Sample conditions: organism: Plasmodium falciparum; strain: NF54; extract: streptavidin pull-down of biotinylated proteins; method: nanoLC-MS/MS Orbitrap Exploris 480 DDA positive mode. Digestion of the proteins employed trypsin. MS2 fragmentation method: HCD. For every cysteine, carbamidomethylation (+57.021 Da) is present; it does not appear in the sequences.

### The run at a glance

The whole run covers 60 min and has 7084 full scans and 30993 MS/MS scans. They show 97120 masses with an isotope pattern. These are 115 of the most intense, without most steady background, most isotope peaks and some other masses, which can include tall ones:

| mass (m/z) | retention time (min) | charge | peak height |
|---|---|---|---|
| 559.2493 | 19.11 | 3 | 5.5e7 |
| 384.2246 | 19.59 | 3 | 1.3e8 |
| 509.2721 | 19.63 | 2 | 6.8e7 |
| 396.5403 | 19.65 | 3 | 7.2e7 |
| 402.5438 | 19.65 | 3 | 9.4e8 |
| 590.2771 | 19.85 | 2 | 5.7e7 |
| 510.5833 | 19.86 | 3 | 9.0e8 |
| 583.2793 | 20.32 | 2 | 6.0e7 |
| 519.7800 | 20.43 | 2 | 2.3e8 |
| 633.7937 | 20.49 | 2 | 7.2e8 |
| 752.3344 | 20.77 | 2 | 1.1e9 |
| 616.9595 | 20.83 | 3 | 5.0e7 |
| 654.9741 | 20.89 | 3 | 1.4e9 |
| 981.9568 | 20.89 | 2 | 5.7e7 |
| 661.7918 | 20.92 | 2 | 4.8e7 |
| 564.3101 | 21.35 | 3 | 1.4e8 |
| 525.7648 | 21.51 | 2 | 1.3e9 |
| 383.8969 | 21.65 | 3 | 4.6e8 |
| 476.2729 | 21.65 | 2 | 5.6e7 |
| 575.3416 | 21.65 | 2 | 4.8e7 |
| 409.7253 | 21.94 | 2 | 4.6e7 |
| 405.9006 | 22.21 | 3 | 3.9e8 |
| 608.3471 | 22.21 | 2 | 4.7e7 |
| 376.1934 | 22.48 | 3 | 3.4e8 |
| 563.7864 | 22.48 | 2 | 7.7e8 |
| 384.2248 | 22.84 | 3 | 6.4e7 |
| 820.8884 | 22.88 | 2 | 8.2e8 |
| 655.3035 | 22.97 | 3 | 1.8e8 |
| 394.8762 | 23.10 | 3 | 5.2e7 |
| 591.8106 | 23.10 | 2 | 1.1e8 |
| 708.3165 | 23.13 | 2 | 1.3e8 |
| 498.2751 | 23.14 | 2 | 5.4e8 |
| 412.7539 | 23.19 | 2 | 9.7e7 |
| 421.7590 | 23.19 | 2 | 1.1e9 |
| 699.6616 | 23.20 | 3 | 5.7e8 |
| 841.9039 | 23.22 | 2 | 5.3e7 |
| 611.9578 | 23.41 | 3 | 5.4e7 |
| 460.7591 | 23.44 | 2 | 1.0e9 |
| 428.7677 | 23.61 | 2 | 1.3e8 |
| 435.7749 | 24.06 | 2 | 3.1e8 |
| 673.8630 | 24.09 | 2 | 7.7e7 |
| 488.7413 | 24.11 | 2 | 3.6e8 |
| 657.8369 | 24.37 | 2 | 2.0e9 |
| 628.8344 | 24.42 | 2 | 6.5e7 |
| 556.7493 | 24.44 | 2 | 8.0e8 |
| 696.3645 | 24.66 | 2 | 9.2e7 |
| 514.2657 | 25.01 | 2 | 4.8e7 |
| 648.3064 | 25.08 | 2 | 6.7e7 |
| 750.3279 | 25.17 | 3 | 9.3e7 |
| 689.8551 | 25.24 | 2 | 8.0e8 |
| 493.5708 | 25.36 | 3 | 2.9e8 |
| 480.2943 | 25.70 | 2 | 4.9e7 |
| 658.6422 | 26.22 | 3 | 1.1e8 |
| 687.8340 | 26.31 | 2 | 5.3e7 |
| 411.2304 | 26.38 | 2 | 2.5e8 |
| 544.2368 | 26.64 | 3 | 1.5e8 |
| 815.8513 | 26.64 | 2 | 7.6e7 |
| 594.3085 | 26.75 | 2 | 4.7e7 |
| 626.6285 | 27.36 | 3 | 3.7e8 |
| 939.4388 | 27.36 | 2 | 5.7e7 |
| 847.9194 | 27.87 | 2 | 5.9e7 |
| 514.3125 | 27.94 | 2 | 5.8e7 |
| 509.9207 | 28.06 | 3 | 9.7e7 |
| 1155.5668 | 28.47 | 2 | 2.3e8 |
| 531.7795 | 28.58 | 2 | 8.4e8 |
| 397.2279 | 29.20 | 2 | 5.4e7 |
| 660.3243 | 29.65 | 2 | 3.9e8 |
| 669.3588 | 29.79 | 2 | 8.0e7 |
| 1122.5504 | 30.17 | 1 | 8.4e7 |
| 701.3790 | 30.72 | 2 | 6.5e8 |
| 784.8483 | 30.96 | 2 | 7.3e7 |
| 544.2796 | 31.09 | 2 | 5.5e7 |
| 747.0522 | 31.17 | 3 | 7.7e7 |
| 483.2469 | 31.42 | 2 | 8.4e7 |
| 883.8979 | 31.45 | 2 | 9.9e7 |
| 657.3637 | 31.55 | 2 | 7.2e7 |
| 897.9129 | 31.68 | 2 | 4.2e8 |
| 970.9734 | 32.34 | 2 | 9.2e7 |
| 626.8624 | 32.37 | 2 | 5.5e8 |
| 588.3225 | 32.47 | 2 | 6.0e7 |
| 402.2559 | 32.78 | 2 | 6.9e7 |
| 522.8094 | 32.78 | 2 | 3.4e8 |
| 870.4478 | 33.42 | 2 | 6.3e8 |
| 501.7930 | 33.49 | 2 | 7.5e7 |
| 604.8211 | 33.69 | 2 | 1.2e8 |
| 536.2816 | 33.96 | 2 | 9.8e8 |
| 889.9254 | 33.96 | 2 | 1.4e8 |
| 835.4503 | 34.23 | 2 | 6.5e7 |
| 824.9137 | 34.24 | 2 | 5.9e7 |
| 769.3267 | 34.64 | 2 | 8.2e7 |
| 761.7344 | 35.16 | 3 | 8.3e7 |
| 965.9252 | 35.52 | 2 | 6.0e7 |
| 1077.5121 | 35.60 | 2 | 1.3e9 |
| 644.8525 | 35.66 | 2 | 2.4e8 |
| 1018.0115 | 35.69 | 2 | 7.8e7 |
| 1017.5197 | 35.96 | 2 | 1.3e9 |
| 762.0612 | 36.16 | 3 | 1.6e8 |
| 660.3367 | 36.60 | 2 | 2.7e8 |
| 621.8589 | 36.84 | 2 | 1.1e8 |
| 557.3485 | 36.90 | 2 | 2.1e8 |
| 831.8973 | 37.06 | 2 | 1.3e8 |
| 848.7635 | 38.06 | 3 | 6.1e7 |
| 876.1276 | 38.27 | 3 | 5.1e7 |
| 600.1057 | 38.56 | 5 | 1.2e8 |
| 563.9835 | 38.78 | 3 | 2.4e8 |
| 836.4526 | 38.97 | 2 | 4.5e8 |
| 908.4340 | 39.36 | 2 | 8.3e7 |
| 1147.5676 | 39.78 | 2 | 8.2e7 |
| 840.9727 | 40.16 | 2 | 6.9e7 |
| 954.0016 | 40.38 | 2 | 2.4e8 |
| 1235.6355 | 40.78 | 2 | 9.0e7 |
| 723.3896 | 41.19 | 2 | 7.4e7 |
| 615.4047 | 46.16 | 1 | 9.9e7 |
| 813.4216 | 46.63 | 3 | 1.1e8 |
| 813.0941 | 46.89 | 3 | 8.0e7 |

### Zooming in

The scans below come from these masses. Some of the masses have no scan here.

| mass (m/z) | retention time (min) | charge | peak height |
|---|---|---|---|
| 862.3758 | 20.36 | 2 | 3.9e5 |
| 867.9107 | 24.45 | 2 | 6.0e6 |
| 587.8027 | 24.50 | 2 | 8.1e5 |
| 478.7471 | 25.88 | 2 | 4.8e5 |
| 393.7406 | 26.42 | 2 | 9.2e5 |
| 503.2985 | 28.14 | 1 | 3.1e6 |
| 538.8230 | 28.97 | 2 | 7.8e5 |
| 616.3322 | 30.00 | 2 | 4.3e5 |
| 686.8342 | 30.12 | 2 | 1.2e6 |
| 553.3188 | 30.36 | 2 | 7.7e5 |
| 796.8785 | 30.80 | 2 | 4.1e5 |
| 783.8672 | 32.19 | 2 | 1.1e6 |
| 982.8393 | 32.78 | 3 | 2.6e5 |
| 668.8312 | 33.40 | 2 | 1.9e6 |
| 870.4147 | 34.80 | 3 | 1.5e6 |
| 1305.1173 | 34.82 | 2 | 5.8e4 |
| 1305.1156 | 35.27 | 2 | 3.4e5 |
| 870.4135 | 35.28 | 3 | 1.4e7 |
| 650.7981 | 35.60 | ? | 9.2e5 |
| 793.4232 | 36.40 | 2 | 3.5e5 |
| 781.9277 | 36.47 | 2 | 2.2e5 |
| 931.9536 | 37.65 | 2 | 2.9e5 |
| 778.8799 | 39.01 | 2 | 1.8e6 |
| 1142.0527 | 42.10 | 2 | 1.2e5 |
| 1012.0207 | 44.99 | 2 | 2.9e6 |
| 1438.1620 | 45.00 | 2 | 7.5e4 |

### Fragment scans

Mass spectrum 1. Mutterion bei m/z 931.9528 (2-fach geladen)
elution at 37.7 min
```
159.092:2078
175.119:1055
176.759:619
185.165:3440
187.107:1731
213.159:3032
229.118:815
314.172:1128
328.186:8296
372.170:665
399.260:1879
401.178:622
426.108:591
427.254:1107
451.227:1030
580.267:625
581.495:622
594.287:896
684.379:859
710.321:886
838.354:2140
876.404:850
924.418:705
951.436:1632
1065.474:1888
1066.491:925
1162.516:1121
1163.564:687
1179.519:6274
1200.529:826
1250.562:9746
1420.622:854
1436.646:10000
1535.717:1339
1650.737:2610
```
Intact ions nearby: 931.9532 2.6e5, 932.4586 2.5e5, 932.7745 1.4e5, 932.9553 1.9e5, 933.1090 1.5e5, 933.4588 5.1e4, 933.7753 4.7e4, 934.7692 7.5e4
Fragment annotation: 175.119 is y1 +R, 451.227 is y3 +FE, 580.267 is y4 +E, 838.354 is y6 +EE, 951.436 is y7 +L, 1065.474 is y8 +N, 1179.519 is y9 +N, 1250.562 is y10 +A, 1436.646 is y11 +W, 1535.717 is y12 +V, 1650.737 is y13 +D, 213.159 is b2 +IV, 328.186 is b3 +D, 427.254 is b4 +V, 684.379 is b6 +WA, 1162.516 is y9-NH3, 710.321 is y11-NH3^2, 185.165 is a2, 399.260 is a4, 314.172 is int(VDV), 401.178 is int(DVW), 159.092 is imm. W
Top hit: IVDVWANNLEEEFER (0.99)

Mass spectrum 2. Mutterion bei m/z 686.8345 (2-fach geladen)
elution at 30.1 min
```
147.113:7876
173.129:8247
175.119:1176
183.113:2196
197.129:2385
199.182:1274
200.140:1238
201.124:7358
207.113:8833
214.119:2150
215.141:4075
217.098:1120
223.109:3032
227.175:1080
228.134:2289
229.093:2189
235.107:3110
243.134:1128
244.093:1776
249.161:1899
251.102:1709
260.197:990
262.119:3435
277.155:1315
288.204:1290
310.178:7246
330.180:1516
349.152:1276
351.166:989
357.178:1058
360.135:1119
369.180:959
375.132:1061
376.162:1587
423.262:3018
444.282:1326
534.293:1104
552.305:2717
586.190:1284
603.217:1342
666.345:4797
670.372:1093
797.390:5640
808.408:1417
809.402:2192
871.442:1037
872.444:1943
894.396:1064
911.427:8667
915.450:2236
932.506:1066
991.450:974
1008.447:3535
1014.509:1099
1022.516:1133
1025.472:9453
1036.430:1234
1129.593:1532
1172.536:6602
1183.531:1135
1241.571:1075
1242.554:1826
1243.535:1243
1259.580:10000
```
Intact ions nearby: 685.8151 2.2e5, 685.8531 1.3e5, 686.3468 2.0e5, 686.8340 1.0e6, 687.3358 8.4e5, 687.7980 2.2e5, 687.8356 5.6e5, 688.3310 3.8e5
Fragment annotation: 147.113 is y1 +K, 310.178 is y2 +Y, 423.262 is y3 +L, 552.305 is y4 +E, 666.345 is y5 +N, 797.390 is y6 +M, 911.427 is y7 +N, 1025.472 is y8 +N, 1172.536 is y9 +F, 1259.580 is y10 +S, 201.124 is b2 +IS, 534.293 is y4-H2O, 894.396 is y7-NH3, 1008.447 is y8-NH3, 1241.571 is y10-H2O, 1242.554 is y10-NH3, 183.113 is b2-H2O, 330.180 is b3-H2O, 173.129 is a2, 207.113 is int(SF-CO), 215.141 is int(EL-CO), 217.098 is int(SF-H2O), 229.093 is int(NN), 235.107 is int(SF), 243.134 is int(EL), 244.093 is int(NE), 249.161 is int(LY-CO), 262.119 is int(FN), 277.155 is int(LY), 349.152 is int(SFN), 357.178 is int(NEL), 360.135 is int(NNM), 375.132 is int(MNE), 376.162 is int(FNN)
Top hit: ISFNNMNELYK (0.99)

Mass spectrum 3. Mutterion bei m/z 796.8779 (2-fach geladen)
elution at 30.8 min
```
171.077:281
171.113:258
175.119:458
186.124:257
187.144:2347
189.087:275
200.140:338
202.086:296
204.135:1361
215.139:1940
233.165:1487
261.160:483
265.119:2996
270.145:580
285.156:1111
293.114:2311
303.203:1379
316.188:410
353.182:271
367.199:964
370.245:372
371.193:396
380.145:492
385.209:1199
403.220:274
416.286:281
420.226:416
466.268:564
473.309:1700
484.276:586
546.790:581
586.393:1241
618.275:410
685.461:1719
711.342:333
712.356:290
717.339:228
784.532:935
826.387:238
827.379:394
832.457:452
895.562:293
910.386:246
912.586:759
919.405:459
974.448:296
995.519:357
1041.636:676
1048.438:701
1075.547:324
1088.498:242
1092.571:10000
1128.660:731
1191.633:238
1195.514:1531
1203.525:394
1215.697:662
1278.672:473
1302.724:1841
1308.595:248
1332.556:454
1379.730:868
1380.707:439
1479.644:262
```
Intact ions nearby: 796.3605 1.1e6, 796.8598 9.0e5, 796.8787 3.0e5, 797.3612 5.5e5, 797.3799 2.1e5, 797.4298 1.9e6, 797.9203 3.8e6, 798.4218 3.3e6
Fragment annotation: 175.119 is y1 +R, 919.405 is y7, 1048.438 is y8 +E, 1195.514 is y9 +F, 1308.595 is y10 +I, 171.113 is b2 +IG, 285.156 is b3 +N
Top hit: IGNIFEDEELEER (0.90)

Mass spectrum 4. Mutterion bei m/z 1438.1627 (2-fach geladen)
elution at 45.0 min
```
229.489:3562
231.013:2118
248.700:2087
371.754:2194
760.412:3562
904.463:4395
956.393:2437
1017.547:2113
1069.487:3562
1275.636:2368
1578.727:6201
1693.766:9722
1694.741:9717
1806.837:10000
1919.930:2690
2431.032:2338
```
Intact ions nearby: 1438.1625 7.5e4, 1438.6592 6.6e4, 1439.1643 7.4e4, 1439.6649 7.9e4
Fragment annotation: 760.412 is y6, 904.463 is y8 +GS, 1017.547 is y9 +L, 1275.636 is y11 +EE, 1578.727 is y14 +GMD, 1693.766 is y15 +N(+0.98), 1806.837 is y16 +L, 1919.930 is y17 +I, 956.393 is b8, 1069.487 is b9 +I
Top hit: YGESYLDQILN(+0.98)GMDEELGSLEELEK (0.90)

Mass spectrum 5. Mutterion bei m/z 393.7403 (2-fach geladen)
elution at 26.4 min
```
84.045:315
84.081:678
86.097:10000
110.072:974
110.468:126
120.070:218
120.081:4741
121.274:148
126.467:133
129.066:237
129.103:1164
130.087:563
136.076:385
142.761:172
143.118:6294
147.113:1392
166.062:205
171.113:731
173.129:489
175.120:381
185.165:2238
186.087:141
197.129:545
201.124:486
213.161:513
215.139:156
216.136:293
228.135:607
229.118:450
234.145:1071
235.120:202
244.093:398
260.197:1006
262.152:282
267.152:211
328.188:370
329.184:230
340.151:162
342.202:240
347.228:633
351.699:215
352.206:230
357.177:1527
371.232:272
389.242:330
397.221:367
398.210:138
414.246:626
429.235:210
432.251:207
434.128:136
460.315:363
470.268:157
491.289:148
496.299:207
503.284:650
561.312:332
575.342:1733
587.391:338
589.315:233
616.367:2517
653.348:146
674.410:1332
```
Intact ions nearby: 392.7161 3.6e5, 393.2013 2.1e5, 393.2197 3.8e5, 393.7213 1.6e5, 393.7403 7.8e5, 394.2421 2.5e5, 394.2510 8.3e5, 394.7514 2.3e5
Fragment annotation: 147.113 is y1 +K, 260.197 is y2 +I, 389.242 is y3 +E, 503.284 is y4 +N, 616.367 is y5 +L, 171.113 is b2 +GI, 129.103 is y1-H2O, 130.087 is y1-NH3, 371.232 is y3-H2O, 143.118 is a2, 228.135 is int(LN), 244.093 is int(NE), 357.177 is int(LNE), 84.045 is imm. E-H2O, 84.081 is imm. K-NH3, 86.097 is imm. L/I
Top hit: GILNEIK (0.80)

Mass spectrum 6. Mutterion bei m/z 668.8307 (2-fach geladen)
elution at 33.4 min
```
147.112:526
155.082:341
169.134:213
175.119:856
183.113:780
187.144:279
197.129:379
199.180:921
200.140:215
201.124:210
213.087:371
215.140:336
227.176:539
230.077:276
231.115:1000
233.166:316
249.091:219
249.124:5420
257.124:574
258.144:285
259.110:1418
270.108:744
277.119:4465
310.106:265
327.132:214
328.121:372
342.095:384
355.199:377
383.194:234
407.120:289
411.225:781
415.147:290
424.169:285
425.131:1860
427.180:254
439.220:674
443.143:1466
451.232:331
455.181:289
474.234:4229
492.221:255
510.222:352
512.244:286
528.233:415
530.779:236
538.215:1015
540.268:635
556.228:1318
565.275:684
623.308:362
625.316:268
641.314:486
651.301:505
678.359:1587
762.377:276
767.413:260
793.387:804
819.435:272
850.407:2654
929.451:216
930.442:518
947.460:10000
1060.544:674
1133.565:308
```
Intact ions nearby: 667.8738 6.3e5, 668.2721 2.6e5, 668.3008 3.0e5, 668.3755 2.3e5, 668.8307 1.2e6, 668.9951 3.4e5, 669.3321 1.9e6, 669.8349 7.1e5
Fragment annotation: 175.119 is y1 +R, 451.232 is y3 +FE, 565.275 is y4 +N, 678.359 is y5 +I, 793.387 is y6 +D, 850.407 is y7 +G, 947.460 is y8 +P, 474.234 is y8^2, 1060.544 is y9 +L, 530.779 is y9^2, 277.119 is b2 +EF, 929.451 is y8-H2O, 930.442 is y8-NH3, 259.110 is b2-H2O, 249.124 is a2, 155.082 is int(PG), 270.108 is int(PGD), 383.194 is int(LPGD)
Top hit: EFLPGDINFER (0.99)

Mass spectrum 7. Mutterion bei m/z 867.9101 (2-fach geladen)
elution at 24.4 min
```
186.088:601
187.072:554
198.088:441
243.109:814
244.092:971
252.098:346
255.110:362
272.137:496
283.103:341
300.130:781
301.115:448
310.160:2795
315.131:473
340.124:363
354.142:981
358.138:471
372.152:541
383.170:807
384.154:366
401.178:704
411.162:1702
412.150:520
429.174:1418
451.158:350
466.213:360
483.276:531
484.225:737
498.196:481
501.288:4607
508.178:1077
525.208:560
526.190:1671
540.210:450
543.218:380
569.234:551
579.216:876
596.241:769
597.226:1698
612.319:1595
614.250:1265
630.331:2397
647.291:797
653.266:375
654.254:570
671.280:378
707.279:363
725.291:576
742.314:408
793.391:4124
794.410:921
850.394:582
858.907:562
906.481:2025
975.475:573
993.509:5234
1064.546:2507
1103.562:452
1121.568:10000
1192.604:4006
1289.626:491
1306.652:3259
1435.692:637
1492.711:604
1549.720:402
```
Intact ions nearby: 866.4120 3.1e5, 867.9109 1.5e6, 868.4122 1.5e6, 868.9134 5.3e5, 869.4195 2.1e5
Fragment annotation: 501.288 is y2 +K(+226.08)K, 630.331 is y3 +E, 793.391 is y4 +Y, 906.481 is y5 +L, 993.509 is y6 +S, 1064.546 is y7 +A, 1121.568 is y8 +G, 1192.604 is y9 +A, 1306.652 is y10 +N, 1435.692 is y11 +E, 1492.711 is y12 +G, 1549.720 is y13 +G, 186.088 is b3 +GGA, 243.109 is b4 +G, 300.130 is b5 +G, 429.174 is b6 +E, 543.218 is b7 +N, 614.250 is b8 +A, 671.280 is b9 +G, 742.314 is b10 +A, 483.276 is y2-H2O, 612.319 is y3-H2O, 1103.562 is y8-H2O, 1289.626 is y10-NH3, 411.162 is b6-H2O, 525.208 is b7-H2O, 526.190 is b7-NH3, 596.241 is b8-H2O, 597.226 is b8-NH3, 653.266 is b9-H2O, 654.254 is b9-NH3, 725.291 is b10-NH3, 272.137 is a5, 401.178 is a6, 858.907 is precursor-H2O^2, 187.072 is int(GE), 244.092 is int(EN), 283.103 is int(GEN-H2O), 301.115 is int(GEN), 315.131 is int(ENA), 358.138 is int(GGEN), 372.152 is int(GENA), 466.213 is int(EK(+226.08)-H2O), 484.225 is int(EK(+226.08)), 647.291 is int(YEK(+226.08))
Top hit: GGAGGENAGASLYEK(+226.08)K (0.85)

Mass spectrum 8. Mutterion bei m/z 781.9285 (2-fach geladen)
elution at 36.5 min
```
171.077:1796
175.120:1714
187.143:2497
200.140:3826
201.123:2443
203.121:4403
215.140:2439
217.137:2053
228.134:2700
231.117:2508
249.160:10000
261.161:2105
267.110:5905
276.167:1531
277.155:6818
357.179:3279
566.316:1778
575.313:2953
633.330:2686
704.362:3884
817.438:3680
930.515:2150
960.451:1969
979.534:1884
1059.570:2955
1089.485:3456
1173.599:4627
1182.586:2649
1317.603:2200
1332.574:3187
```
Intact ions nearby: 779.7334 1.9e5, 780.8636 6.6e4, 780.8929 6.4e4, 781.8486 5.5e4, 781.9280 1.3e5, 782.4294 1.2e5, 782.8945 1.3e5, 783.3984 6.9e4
Fragment annotation: 575.313 is y5, 704.362 is y6 +E, 817.438 is y7 +I, 930.515 is y8 +L, 1059.570 is y9 +E, 1173.599 is y10 +N, 277.155 is b2 +IY, 633.330 is b5 +INE, 249.160 is a2, 200.140 is int(IN-CO), 201.123 is int(LS), 228.134 is int(IN), 357.179 is int(INE)
Top hit: IYINELIELSNNK (0.99)

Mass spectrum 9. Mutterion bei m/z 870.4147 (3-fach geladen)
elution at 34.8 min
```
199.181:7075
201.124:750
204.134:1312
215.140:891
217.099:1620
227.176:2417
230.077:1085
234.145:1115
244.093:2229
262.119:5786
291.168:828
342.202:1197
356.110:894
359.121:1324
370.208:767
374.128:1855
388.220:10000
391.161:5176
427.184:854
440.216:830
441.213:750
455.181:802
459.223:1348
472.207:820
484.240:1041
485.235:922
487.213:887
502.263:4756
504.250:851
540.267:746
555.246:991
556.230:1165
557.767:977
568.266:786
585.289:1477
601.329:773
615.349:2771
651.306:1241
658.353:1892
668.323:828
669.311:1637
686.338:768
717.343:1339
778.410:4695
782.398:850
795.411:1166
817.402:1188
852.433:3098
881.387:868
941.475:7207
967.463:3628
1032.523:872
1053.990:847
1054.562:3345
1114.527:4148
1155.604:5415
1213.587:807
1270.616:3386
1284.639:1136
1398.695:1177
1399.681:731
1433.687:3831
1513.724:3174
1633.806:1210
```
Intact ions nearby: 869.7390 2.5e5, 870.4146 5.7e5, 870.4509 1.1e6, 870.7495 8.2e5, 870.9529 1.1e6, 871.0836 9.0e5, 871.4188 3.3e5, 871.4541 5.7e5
Fragment annotation: 234.145 is y2 +SK, 601.329 is y6, 658.353 is y7 +G, 795.411 is y8 +H, 852.433 is y9 +G, 967.463 is y10 +D, 1114.527 is y11 +F, 557.767 is y11^2, 1213.587 is y12 +V, 1270.616 is y13 +G, 1433.687 is y14 +Y, 717.343 is y14^2, 1633.806 is y16 +SI, 817.402 is y16^2, 262.119 is b2 +FN, 391.161 is b3 +E, 504.250 is b4 +I, 487.213 is b4-NH3
Top hit: FNEIEEDVSIYGVFDGHGGPNVSK (0.99)

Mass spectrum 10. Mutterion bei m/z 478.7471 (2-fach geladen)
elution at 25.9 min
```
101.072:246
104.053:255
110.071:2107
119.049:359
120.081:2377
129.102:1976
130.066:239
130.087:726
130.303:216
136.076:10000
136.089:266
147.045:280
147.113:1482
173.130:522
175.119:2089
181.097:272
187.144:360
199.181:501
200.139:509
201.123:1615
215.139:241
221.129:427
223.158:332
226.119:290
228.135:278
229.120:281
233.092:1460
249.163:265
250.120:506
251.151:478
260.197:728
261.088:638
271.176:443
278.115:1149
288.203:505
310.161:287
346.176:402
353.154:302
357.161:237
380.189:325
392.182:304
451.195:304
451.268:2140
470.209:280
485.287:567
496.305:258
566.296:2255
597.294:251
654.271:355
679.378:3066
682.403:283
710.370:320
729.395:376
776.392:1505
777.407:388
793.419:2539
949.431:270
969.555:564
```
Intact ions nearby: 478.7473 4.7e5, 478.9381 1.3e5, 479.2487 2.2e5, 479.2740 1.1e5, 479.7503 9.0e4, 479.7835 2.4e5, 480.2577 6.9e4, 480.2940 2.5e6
Fragment annotation: 175.119 is y1 +R, 288.203 is y2 +I, 451.268 is y3 +Y, 566.296 is y4 +D, 679.378 is y5 +L, 793.419 is y6 +N, 278.115 is b2 +YN, 271.176 is y2-NH3, 776.392 is y6-NH3, 261.088 is b2-NH3, 250.120 is a2, 200.139 is int(NL-CO), 201.123 is int(LD-CO), 228.135 is int(NL), 229.120 is int(LD), 392.182 is int(LDY), 136.076 is imm. Y
Top hit: YNLDYIR (0.99)

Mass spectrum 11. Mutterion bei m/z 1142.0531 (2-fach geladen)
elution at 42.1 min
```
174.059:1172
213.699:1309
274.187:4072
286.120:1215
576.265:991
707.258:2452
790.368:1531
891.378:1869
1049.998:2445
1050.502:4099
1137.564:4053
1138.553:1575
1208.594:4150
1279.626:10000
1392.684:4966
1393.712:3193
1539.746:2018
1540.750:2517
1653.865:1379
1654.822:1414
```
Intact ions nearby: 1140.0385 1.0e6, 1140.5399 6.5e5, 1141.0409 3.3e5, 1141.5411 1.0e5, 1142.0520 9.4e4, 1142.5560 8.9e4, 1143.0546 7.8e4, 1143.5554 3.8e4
Fragment annotation: 274.187 is y2 +VR, 790.368 is y7, 1050.502 is y9 +FI, 1137.564 is y10 +S, 1208.594 is y11 +A, 1279.626 is y12 +A, 1392.684 is y13 +I, 1049.998 is y19^2, 891.378 is b8, 286.120 is int(PMG)
Top hit: AIPMGCNFIAASFIQSADDVR (0.90)

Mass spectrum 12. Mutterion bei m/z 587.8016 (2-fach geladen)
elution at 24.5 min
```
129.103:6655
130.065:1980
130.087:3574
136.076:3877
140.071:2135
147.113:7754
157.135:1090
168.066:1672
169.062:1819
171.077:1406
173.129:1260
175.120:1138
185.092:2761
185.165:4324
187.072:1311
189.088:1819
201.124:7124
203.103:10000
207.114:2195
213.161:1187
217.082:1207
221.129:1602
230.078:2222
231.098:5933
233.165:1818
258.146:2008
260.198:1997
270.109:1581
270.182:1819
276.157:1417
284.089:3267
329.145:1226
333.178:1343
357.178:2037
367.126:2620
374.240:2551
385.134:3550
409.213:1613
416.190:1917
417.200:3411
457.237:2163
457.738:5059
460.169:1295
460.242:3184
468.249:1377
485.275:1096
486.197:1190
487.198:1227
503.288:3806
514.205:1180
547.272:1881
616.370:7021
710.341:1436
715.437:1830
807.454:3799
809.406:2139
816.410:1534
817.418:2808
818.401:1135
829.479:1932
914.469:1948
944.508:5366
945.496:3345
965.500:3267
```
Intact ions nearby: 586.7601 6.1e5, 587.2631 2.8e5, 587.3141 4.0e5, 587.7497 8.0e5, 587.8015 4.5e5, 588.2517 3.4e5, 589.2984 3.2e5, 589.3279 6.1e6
Fragment annotation: 147.113 is y1 +K, 260.198 is y2 +L, 374.240 is y3 +N, 503.288 is y4 +E, 616.370 is y5 +I, 715.437 is y6 +V, 829.479 is y7 +N, 944.508 is y8 +D, 231.098 is b2 +TE, 460.169 is b4 +DN, 129.103 is y1-H2O, 130.087 is y1-NH3, 485.275 is y4-H2O, 203.103 is a2, 329.145 is int(DNV), 357.178 is int(IEN)
Top hit: TEDNVIENLK (0.99)

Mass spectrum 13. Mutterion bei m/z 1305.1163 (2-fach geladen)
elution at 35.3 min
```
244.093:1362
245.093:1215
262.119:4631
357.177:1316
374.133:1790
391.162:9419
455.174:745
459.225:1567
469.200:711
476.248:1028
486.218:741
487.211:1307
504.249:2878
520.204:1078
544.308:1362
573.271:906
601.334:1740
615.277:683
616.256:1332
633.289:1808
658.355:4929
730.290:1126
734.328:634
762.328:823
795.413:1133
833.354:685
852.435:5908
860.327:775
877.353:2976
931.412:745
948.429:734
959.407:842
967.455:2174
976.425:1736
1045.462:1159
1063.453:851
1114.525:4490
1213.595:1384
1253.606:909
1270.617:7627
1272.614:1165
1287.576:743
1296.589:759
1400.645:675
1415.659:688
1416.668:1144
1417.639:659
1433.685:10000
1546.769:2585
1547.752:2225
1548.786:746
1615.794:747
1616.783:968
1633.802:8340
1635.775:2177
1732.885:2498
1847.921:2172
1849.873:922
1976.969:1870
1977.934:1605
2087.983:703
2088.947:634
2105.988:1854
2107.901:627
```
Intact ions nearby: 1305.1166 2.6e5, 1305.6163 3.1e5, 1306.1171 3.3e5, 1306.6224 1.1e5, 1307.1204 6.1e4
The same neutral mass as scan 9, at another charge. Shared peaks include that scan's y8, y9, y10, y11, y12, y13, y14 and y16.
Fragment annotation: 544.308 is y5, 601.334 is y6 +G, 658.355 is y7 +G, 795.413 is y8 +H, 852.435 is y9 +G, 967.455 is y10 +D, 1114.525 is y11 +F, 1213.595 is y12 +V, 1270.617 is y13 +G, 1433.685 is y14 +Y, 1546.769 is y15 +I, 1633.802 is y16 +S, 1732.885 is y17 +V, 1847.921 is y18 +D, 1976.969 is y19 +E, 2105.988 is y20 +E, 262.119 is b2 +FN, 391.162 is b3 +E, 504.249 is b4 +I, 633.289 is b5 +E, 762.328 is b6 +E, 877.353 is b7 +D, 976.425 is b8 +V, 1063.453 is b9 +S, 1253.606 is y13-NH3, 1415.659 is y14-H2O, 1416.668 is y14-NH3, 1615.794 is y16-H2O, 1616.783 is y16-NH3, 2087.983 is y20-H2O, 2088.947 is y20-NH3, 245.093 is b2-NH3, 374.133 is b3-NH3, 487.211 is b4-NH3, 615.277 is b5-H2O, 616.256 is b5-NH3, 860.327 is b7-NH3, 959.407 is b8-NH3, 1045.462 is b9-H2O, 476.248 is a4, 948.429 is a8, 1296.589 is precursor-NH3^2, 244.093 is int(NE), 357.177 is int(NEI), 486.218 is int(NEIE)
Top hit: FNEIEEDVSIYGVFDGHGGPNVSK (0.99)

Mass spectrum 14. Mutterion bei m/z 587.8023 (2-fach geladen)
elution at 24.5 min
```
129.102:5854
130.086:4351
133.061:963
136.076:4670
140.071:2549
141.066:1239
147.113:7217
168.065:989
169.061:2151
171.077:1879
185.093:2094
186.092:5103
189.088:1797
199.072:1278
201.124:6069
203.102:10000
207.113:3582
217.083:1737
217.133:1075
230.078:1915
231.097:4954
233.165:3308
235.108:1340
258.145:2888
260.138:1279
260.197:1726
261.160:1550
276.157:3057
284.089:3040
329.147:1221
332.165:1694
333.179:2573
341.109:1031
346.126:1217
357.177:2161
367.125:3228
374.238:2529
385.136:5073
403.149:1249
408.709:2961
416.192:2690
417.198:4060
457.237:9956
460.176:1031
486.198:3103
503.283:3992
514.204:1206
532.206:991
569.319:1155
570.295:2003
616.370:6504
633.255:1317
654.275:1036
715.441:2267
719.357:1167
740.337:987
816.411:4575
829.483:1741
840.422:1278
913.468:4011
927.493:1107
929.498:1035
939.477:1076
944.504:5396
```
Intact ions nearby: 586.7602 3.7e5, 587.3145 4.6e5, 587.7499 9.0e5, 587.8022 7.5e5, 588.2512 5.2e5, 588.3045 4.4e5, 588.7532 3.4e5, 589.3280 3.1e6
The same precursor as scan 12 and at about the same time. The peaks in common include that scan's y1, y2, y3, y4, y5, y6, y7 and y8.
Fragment annotation: 147.113 is y1 +K, 260.197 is y2 +L, 374.238 is y3 +N, 503.283 is y4 +E, 616.370 is y5 +I, 715.441 is y6 +V, 829.483 is y7 +N, 944.504 is y8 +D, 231.097 is b2 +TE, 346.126 is b3 +D, 460.176 is b4 +N, 129.102 is y1-H2O, 130.086 is y1-NH3, 927.493 is y8-NH3, 203.102 is a2, 329.147 is int(DNV), 357.177 is int(IEN)
Top hit: TEDNVIENLK (0.99)

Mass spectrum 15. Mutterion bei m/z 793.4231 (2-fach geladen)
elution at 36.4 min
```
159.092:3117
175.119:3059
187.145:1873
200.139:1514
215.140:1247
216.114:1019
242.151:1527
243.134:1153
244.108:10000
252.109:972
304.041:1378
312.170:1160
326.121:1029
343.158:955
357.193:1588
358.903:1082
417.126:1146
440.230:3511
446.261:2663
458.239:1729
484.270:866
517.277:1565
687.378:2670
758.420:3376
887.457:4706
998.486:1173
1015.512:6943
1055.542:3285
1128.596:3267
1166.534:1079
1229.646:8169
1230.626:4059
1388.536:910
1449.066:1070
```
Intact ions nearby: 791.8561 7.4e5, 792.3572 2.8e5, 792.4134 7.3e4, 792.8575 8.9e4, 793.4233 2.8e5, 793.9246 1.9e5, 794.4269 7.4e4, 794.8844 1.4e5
Fragment annotation: 175.119 is y1 +R, 517.277 is y4 +NLD, 687.378 is y6 +GI, 758.420 is y7 +A, 887.457 is y8 +E, 1015.512 is y9 +Q, 1128.596 is y10 +L, 1229.646 is y11 +T, 244.108 is b2 +GW, 357.193 is b3 +I, 458.239 is b4 +T, 998.486 is y9-NH3, 440.230 is b4-H2O, 216.114 is a2, 187.145 is int(IT-CO), 215.140 is int(IT), 242.151 is int(LQ), 343.158 is int(NLD), 159.092 is imm. W
Top hit: GWITLQEAGINLDR (0.99)

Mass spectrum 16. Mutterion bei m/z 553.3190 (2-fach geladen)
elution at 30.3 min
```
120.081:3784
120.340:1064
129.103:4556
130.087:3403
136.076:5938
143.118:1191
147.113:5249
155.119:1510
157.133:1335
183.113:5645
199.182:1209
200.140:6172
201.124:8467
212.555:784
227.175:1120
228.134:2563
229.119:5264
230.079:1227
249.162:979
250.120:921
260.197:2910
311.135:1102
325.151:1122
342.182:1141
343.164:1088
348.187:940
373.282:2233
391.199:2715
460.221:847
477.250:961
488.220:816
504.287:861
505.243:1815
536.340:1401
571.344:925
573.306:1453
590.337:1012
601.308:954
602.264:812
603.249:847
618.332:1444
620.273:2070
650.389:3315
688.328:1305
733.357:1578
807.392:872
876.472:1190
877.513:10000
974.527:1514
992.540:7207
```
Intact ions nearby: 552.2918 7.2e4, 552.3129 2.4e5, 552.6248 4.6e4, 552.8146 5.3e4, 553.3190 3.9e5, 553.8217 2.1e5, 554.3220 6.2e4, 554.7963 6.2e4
Fragment annotation: 147.113 is y1 +K, 260.197 is y2 +I, 373.282 is y3 +I, 536.340 is y4 +Y, 650.389 is y5 +N, 877.513 is y8 +GGI, 992.540 is y9 +D, 229.119 is b2 +LD, 343.164 is b4 +GG, 733.357 is b7 +INY, 129.103 is y1-H2O, 130.087 is y1-NH3, 974.527 is y9-H2O, 325.151 is b4-H2O, 201.124 is a2, 199.182 is int(II-CO), 200.140 is int(IN-CO), 227.175 is int(II), 228.134 is int(IN), 230.079 is int(DGG), 391.199 is int(INY), 504.287 is int(INYI), 136.076 is imm. Y
Top hit: LDGGINYIIK (0.99)

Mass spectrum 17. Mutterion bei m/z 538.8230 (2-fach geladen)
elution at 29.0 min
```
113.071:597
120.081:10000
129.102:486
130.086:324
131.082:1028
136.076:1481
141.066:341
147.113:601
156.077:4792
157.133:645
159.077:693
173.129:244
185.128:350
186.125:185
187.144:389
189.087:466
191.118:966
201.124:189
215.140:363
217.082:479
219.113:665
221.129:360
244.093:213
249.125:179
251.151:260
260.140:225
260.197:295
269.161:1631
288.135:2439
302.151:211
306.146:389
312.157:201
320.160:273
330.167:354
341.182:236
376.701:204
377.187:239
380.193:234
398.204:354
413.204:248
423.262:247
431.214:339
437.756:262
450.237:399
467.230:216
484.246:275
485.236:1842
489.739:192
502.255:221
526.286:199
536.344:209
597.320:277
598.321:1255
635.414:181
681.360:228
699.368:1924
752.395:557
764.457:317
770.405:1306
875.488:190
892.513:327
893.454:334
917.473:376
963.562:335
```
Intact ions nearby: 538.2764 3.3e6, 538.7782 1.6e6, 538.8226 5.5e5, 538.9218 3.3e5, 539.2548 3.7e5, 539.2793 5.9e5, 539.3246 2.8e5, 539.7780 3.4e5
Fragment annotation: 147.113 is y1 +K, 260.197 is y2 +L, 423.262 is y3 +Y, 536.344 is y4 +L, 635.414 is y5 +V, 764.457 is y6 +E, 892.513 is y7 +Q, 963.562 is y8 +A, 185.128 is b2 +LA, 129.102 is y1-H2O, 130.086 is y1-NH3, 875.488 is y7-NH3, 437.756 is y7-H2O^2, 157.133 is a2, 136.076 is imm. Y
Top hit: LAQEVLYLK (0.90)

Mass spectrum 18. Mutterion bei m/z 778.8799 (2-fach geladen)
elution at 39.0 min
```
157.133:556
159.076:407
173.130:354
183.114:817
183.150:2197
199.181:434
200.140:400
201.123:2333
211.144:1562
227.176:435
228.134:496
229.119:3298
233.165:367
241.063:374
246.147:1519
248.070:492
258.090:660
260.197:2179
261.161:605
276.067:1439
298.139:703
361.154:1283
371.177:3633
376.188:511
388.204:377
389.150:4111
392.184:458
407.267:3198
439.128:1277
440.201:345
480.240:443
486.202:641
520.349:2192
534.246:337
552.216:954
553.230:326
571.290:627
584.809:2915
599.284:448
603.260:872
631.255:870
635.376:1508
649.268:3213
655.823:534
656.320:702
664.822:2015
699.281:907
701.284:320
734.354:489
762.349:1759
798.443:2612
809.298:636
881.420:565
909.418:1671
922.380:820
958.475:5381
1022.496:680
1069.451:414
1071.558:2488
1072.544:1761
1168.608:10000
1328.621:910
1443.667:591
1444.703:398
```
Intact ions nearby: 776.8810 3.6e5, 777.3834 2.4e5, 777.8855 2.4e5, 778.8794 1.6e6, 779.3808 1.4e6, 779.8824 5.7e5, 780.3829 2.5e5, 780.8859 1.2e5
Fragment annotation: 260.197 is y2 +LK, 407.267 is y3 +F, 520.349 is y4 +I, 635.376 is y5 +D, 798.443 is y6 +Y, 958.475 is y7 +C, 1071.558 is y8 +L, 1168.608 is y9 +P, 584.809 is y9^2, 664.822 is y10^2 +C, 1443.667 is y11 +D, 229.119 is b2 +LD, 389.150 is b3 +C, 486.202 is b4 +P, 599.284 is b5 +L, 922.380 is b7 +CY, 655.823 is y10-H2O^2, 201.123 is a2, 361.154 is a3, 571.290 is a5, 183.150 is int(PL-CO), 211.144 is int(PL), 233.165 is int(IF-CO), 248.070 is int(DC-CO), 258.090 is int(CP), 261.161 is int(IF), 276.067 is int(DC), 371.177 is int(CPL), 376.188 is int(DIF), 392.184 is int(YDI), 439.128 is int(CYD), 552.216 is int(LCYD), 649.268 is int(PLCYD), 762.349 is int(PLCYDI), 656.320 is y10-H2O^2 M+1
Top hit: LDCPLCYDIFLK (0.99)

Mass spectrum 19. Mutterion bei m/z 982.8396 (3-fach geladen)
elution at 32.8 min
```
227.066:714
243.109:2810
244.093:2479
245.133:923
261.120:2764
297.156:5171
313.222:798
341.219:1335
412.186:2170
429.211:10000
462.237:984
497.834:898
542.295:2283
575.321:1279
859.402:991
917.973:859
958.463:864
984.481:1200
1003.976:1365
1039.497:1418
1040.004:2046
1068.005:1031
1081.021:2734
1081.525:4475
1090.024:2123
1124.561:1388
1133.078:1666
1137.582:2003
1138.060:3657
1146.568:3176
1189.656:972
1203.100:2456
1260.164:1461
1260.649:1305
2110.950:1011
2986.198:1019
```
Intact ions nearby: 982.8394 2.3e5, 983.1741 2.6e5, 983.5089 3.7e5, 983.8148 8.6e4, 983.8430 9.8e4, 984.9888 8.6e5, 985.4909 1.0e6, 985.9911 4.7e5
Fragment annotation: 261.120 is y2 +QN, 429.211 is y4 +PA, 542.295 is y5 +L, 341.219 is b3 +IIN, 575.321 is b5 +YA, 1003.976 is b19^2, 1039.497 is b20^2 +A, 1090.024 is b21^2 +T, 1146.568 is b22^2 +L, 1203.100 is b23^2 +I, 243.109 is y2-H2O, 244.093 is y2-NH3, 412.186 is y4-NH3, 1081.021 is b21-H2O^2, 1081.525 is b21-NH3^2, 1138.060 is b22-NH3^2, 313.222 is a3, 297.156 is int(PAQ), 462.237 is int(INYA), 1040.004 is b20^2 M+1
Top hit: IINYAISEHVENAGVHSGDATLILPAQN (0.90)

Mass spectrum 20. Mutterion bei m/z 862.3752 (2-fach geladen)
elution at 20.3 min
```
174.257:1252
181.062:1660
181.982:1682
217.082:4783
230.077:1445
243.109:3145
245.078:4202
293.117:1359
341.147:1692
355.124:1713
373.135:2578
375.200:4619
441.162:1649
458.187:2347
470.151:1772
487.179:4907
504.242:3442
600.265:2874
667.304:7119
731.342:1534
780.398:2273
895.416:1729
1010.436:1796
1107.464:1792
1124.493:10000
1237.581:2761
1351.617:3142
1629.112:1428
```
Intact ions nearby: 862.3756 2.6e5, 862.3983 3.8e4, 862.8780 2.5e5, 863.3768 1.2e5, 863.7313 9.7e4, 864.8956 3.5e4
Fragment annotation: 375.200 is y3 +NNK, 504.242 is y4 +E, 667.304 is y5 +Y, 780.398 is y6 +I, 895.416 is y7 +D, 1010.436 is y8 +D, 1124.493 is y9 +N, 1237.581 is y10 +I, 1351.617 is y11 +N, 245.078 is b2 +DE, 373.135 is b3 +Q, 487.179 is b4 +N, 600.265 is b5 +I, 1107.464 is y9-NH3, 731.342 is y12-H2O^2, 355.124 is b3-H2O, 470.151 is b4-NH3, 217.082 is a2, 230.077 is int(ND), 243.109 is int(QN), 458.187 is int(INDD)
Top hit: DEQNINDDIYENNK (0.99)

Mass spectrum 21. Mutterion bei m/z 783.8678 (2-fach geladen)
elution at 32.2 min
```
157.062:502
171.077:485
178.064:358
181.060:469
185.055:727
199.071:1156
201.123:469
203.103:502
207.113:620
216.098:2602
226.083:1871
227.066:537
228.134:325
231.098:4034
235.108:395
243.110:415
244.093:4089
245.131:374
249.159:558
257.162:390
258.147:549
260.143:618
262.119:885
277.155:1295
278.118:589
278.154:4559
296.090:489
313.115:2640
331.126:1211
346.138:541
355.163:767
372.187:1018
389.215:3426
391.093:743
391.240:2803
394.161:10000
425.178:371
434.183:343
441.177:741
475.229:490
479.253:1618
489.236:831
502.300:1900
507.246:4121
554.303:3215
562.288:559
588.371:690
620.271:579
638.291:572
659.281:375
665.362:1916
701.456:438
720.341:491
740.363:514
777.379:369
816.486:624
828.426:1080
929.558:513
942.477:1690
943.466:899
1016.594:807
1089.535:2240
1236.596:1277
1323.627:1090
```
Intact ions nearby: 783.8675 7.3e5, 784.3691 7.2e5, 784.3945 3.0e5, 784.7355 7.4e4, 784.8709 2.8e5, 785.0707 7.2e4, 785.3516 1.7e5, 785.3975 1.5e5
Fragment annotation: 389.215 is y3 +NQK, 502.300 is y4 +I, 665.362 is y5 +Y, 828.426 is y6 +Y, 942.477 is y7 +N, 1089.535 is y8 +F, 1236.596 is y9 +F, 1323.627 is y10 +S, 244.093 is b2 +NE, 331.126 is b3 +S, 257.162 is y2-H2O, 258.147 is y2-NH3, 372.187 is y3-NH3, 226.083 is b2-H2O, 227.066 is b2-NH3, 313.115 is b3-H2O, 216.098 is a2, 441.177 is int(NYY)
Top hit: NESFFNYYINQK (0.99)

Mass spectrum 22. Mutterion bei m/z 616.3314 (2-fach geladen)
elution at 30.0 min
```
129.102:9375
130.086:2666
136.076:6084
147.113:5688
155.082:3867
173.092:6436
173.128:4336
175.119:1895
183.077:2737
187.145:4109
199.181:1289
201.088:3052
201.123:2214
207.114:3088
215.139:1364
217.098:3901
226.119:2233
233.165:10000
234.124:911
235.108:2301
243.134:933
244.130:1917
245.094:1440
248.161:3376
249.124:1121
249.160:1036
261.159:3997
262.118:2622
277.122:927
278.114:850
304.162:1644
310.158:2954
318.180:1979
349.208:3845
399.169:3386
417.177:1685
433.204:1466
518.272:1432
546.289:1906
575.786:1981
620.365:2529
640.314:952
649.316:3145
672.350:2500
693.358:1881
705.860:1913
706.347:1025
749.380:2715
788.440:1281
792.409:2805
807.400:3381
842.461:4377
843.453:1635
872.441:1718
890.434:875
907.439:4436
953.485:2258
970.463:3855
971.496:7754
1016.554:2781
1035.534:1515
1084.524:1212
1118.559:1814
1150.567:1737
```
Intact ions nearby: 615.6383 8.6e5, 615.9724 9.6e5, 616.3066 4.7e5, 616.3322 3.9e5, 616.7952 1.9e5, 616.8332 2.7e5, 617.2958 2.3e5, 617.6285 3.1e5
Fragment annotation: 147.113 is y1 +K, 318.180 is y3 +GN, 672.350 is y4 +K(+226.08), 842.461 is y6 +GL, 1118.559 is y8 +FE, 261.159 is b2 +LF, 971.496 is b7, 129.102 is y1-H2O, 130.086 is y1-NH3, 244.130 is y2-NH3, 953.485 is b7-H2O, 233.165 is a2
Top hit: LFEGLK(+226.08)GNK (0.90)

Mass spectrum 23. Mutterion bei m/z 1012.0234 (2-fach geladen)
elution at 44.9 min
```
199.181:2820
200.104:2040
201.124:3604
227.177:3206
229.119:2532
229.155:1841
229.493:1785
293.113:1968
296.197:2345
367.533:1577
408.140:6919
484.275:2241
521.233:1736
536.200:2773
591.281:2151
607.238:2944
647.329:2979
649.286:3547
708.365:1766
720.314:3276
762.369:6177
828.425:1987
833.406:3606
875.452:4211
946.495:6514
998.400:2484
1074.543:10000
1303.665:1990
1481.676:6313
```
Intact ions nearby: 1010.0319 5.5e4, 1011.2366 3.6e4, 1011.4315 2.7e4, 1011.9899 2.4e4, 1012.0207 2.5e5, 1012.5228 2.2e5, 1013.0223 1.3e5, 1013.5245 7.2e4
Fragment annotation: 229.155 is y2 +IP, 227.177 is b2 +LI, 484.275 is b4 +EQ, 647.329 is b5 +Y, 762.369 is b6 +D, 875.452 is b7 +L, 946.495 is b8 +A, 1074.543 is b9 +Q, 1481.676 is b12 +YED, 199.181 is a2, 200.104 is int(AQ), 201.124 is int(IS), 229.119 is int(DL), 293.113 is int(YE), 408.140 is int(YED), 536.200 is int(EQYD)
Top hit: LIEQYDLAQYEDIISIP (0.99)

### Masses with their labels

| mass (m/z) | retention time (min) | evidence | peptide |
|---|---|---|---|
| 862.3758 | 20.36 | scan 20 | DEQNINDDIYENNK |
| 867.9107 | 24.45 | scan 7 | GGAGGENAGASLYEK(+226.08)K |
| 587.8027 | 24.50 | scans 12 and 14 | TEDNVIENLK |
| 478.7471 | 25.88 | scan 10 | YNLDYIR |
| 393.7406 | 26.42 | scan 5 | GILNEIK (uncertain) |
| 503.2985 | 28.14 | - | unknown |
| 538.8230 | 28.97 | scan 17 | LAQEVLYLK |
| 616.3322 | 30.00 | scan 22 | LFEGLK(+226.08)GNK |
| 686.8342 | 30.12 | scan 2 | ISFNNMNELYK |
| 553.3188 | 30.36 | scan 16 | LDGGINYIIK |
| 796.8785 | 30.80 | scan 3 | IGNIFEDEELEER |
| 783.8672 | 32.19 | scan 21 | NESFFNYYINQK |
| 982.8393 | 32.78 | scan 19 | IINYAISEHVENAGVHSGDATLILPAQN |
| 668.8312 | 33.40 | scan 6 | EFLPGDINFER |
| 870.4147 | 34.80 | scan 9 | FNEIEEDVSIYGVFDGHGGPNVSK |
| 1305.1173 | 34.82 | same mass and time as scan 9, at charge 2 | FNEIEEDVSIYGVFDGHGGPNVSK |
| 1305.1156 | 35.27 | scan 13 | FNEIEEDVSIYGVFDGHGGPNVSK |
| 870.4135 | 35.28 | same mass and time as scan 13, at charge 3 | FNEIEEDVSIYGVFDGHGGPNVSK |
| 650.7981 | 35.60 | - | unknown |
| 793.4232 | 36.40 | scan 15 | GWITLQEAGINLDR |
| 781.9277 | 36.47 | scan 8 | IYINELIELSNNK |
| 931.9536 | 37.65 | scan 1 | IVDVWANNLEEEFER |
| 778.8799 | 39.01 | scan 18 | LDCPLCYDIFLK |
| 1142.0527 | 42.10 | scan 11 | AIPMGCNFIAASFIQSADDVR |
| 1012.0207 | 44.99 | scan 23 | LIEQYDLAQYEDIISIP |
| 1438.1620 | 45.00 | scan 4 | YGESYLDQILN(+0.98)GMDEELGSLEELEK |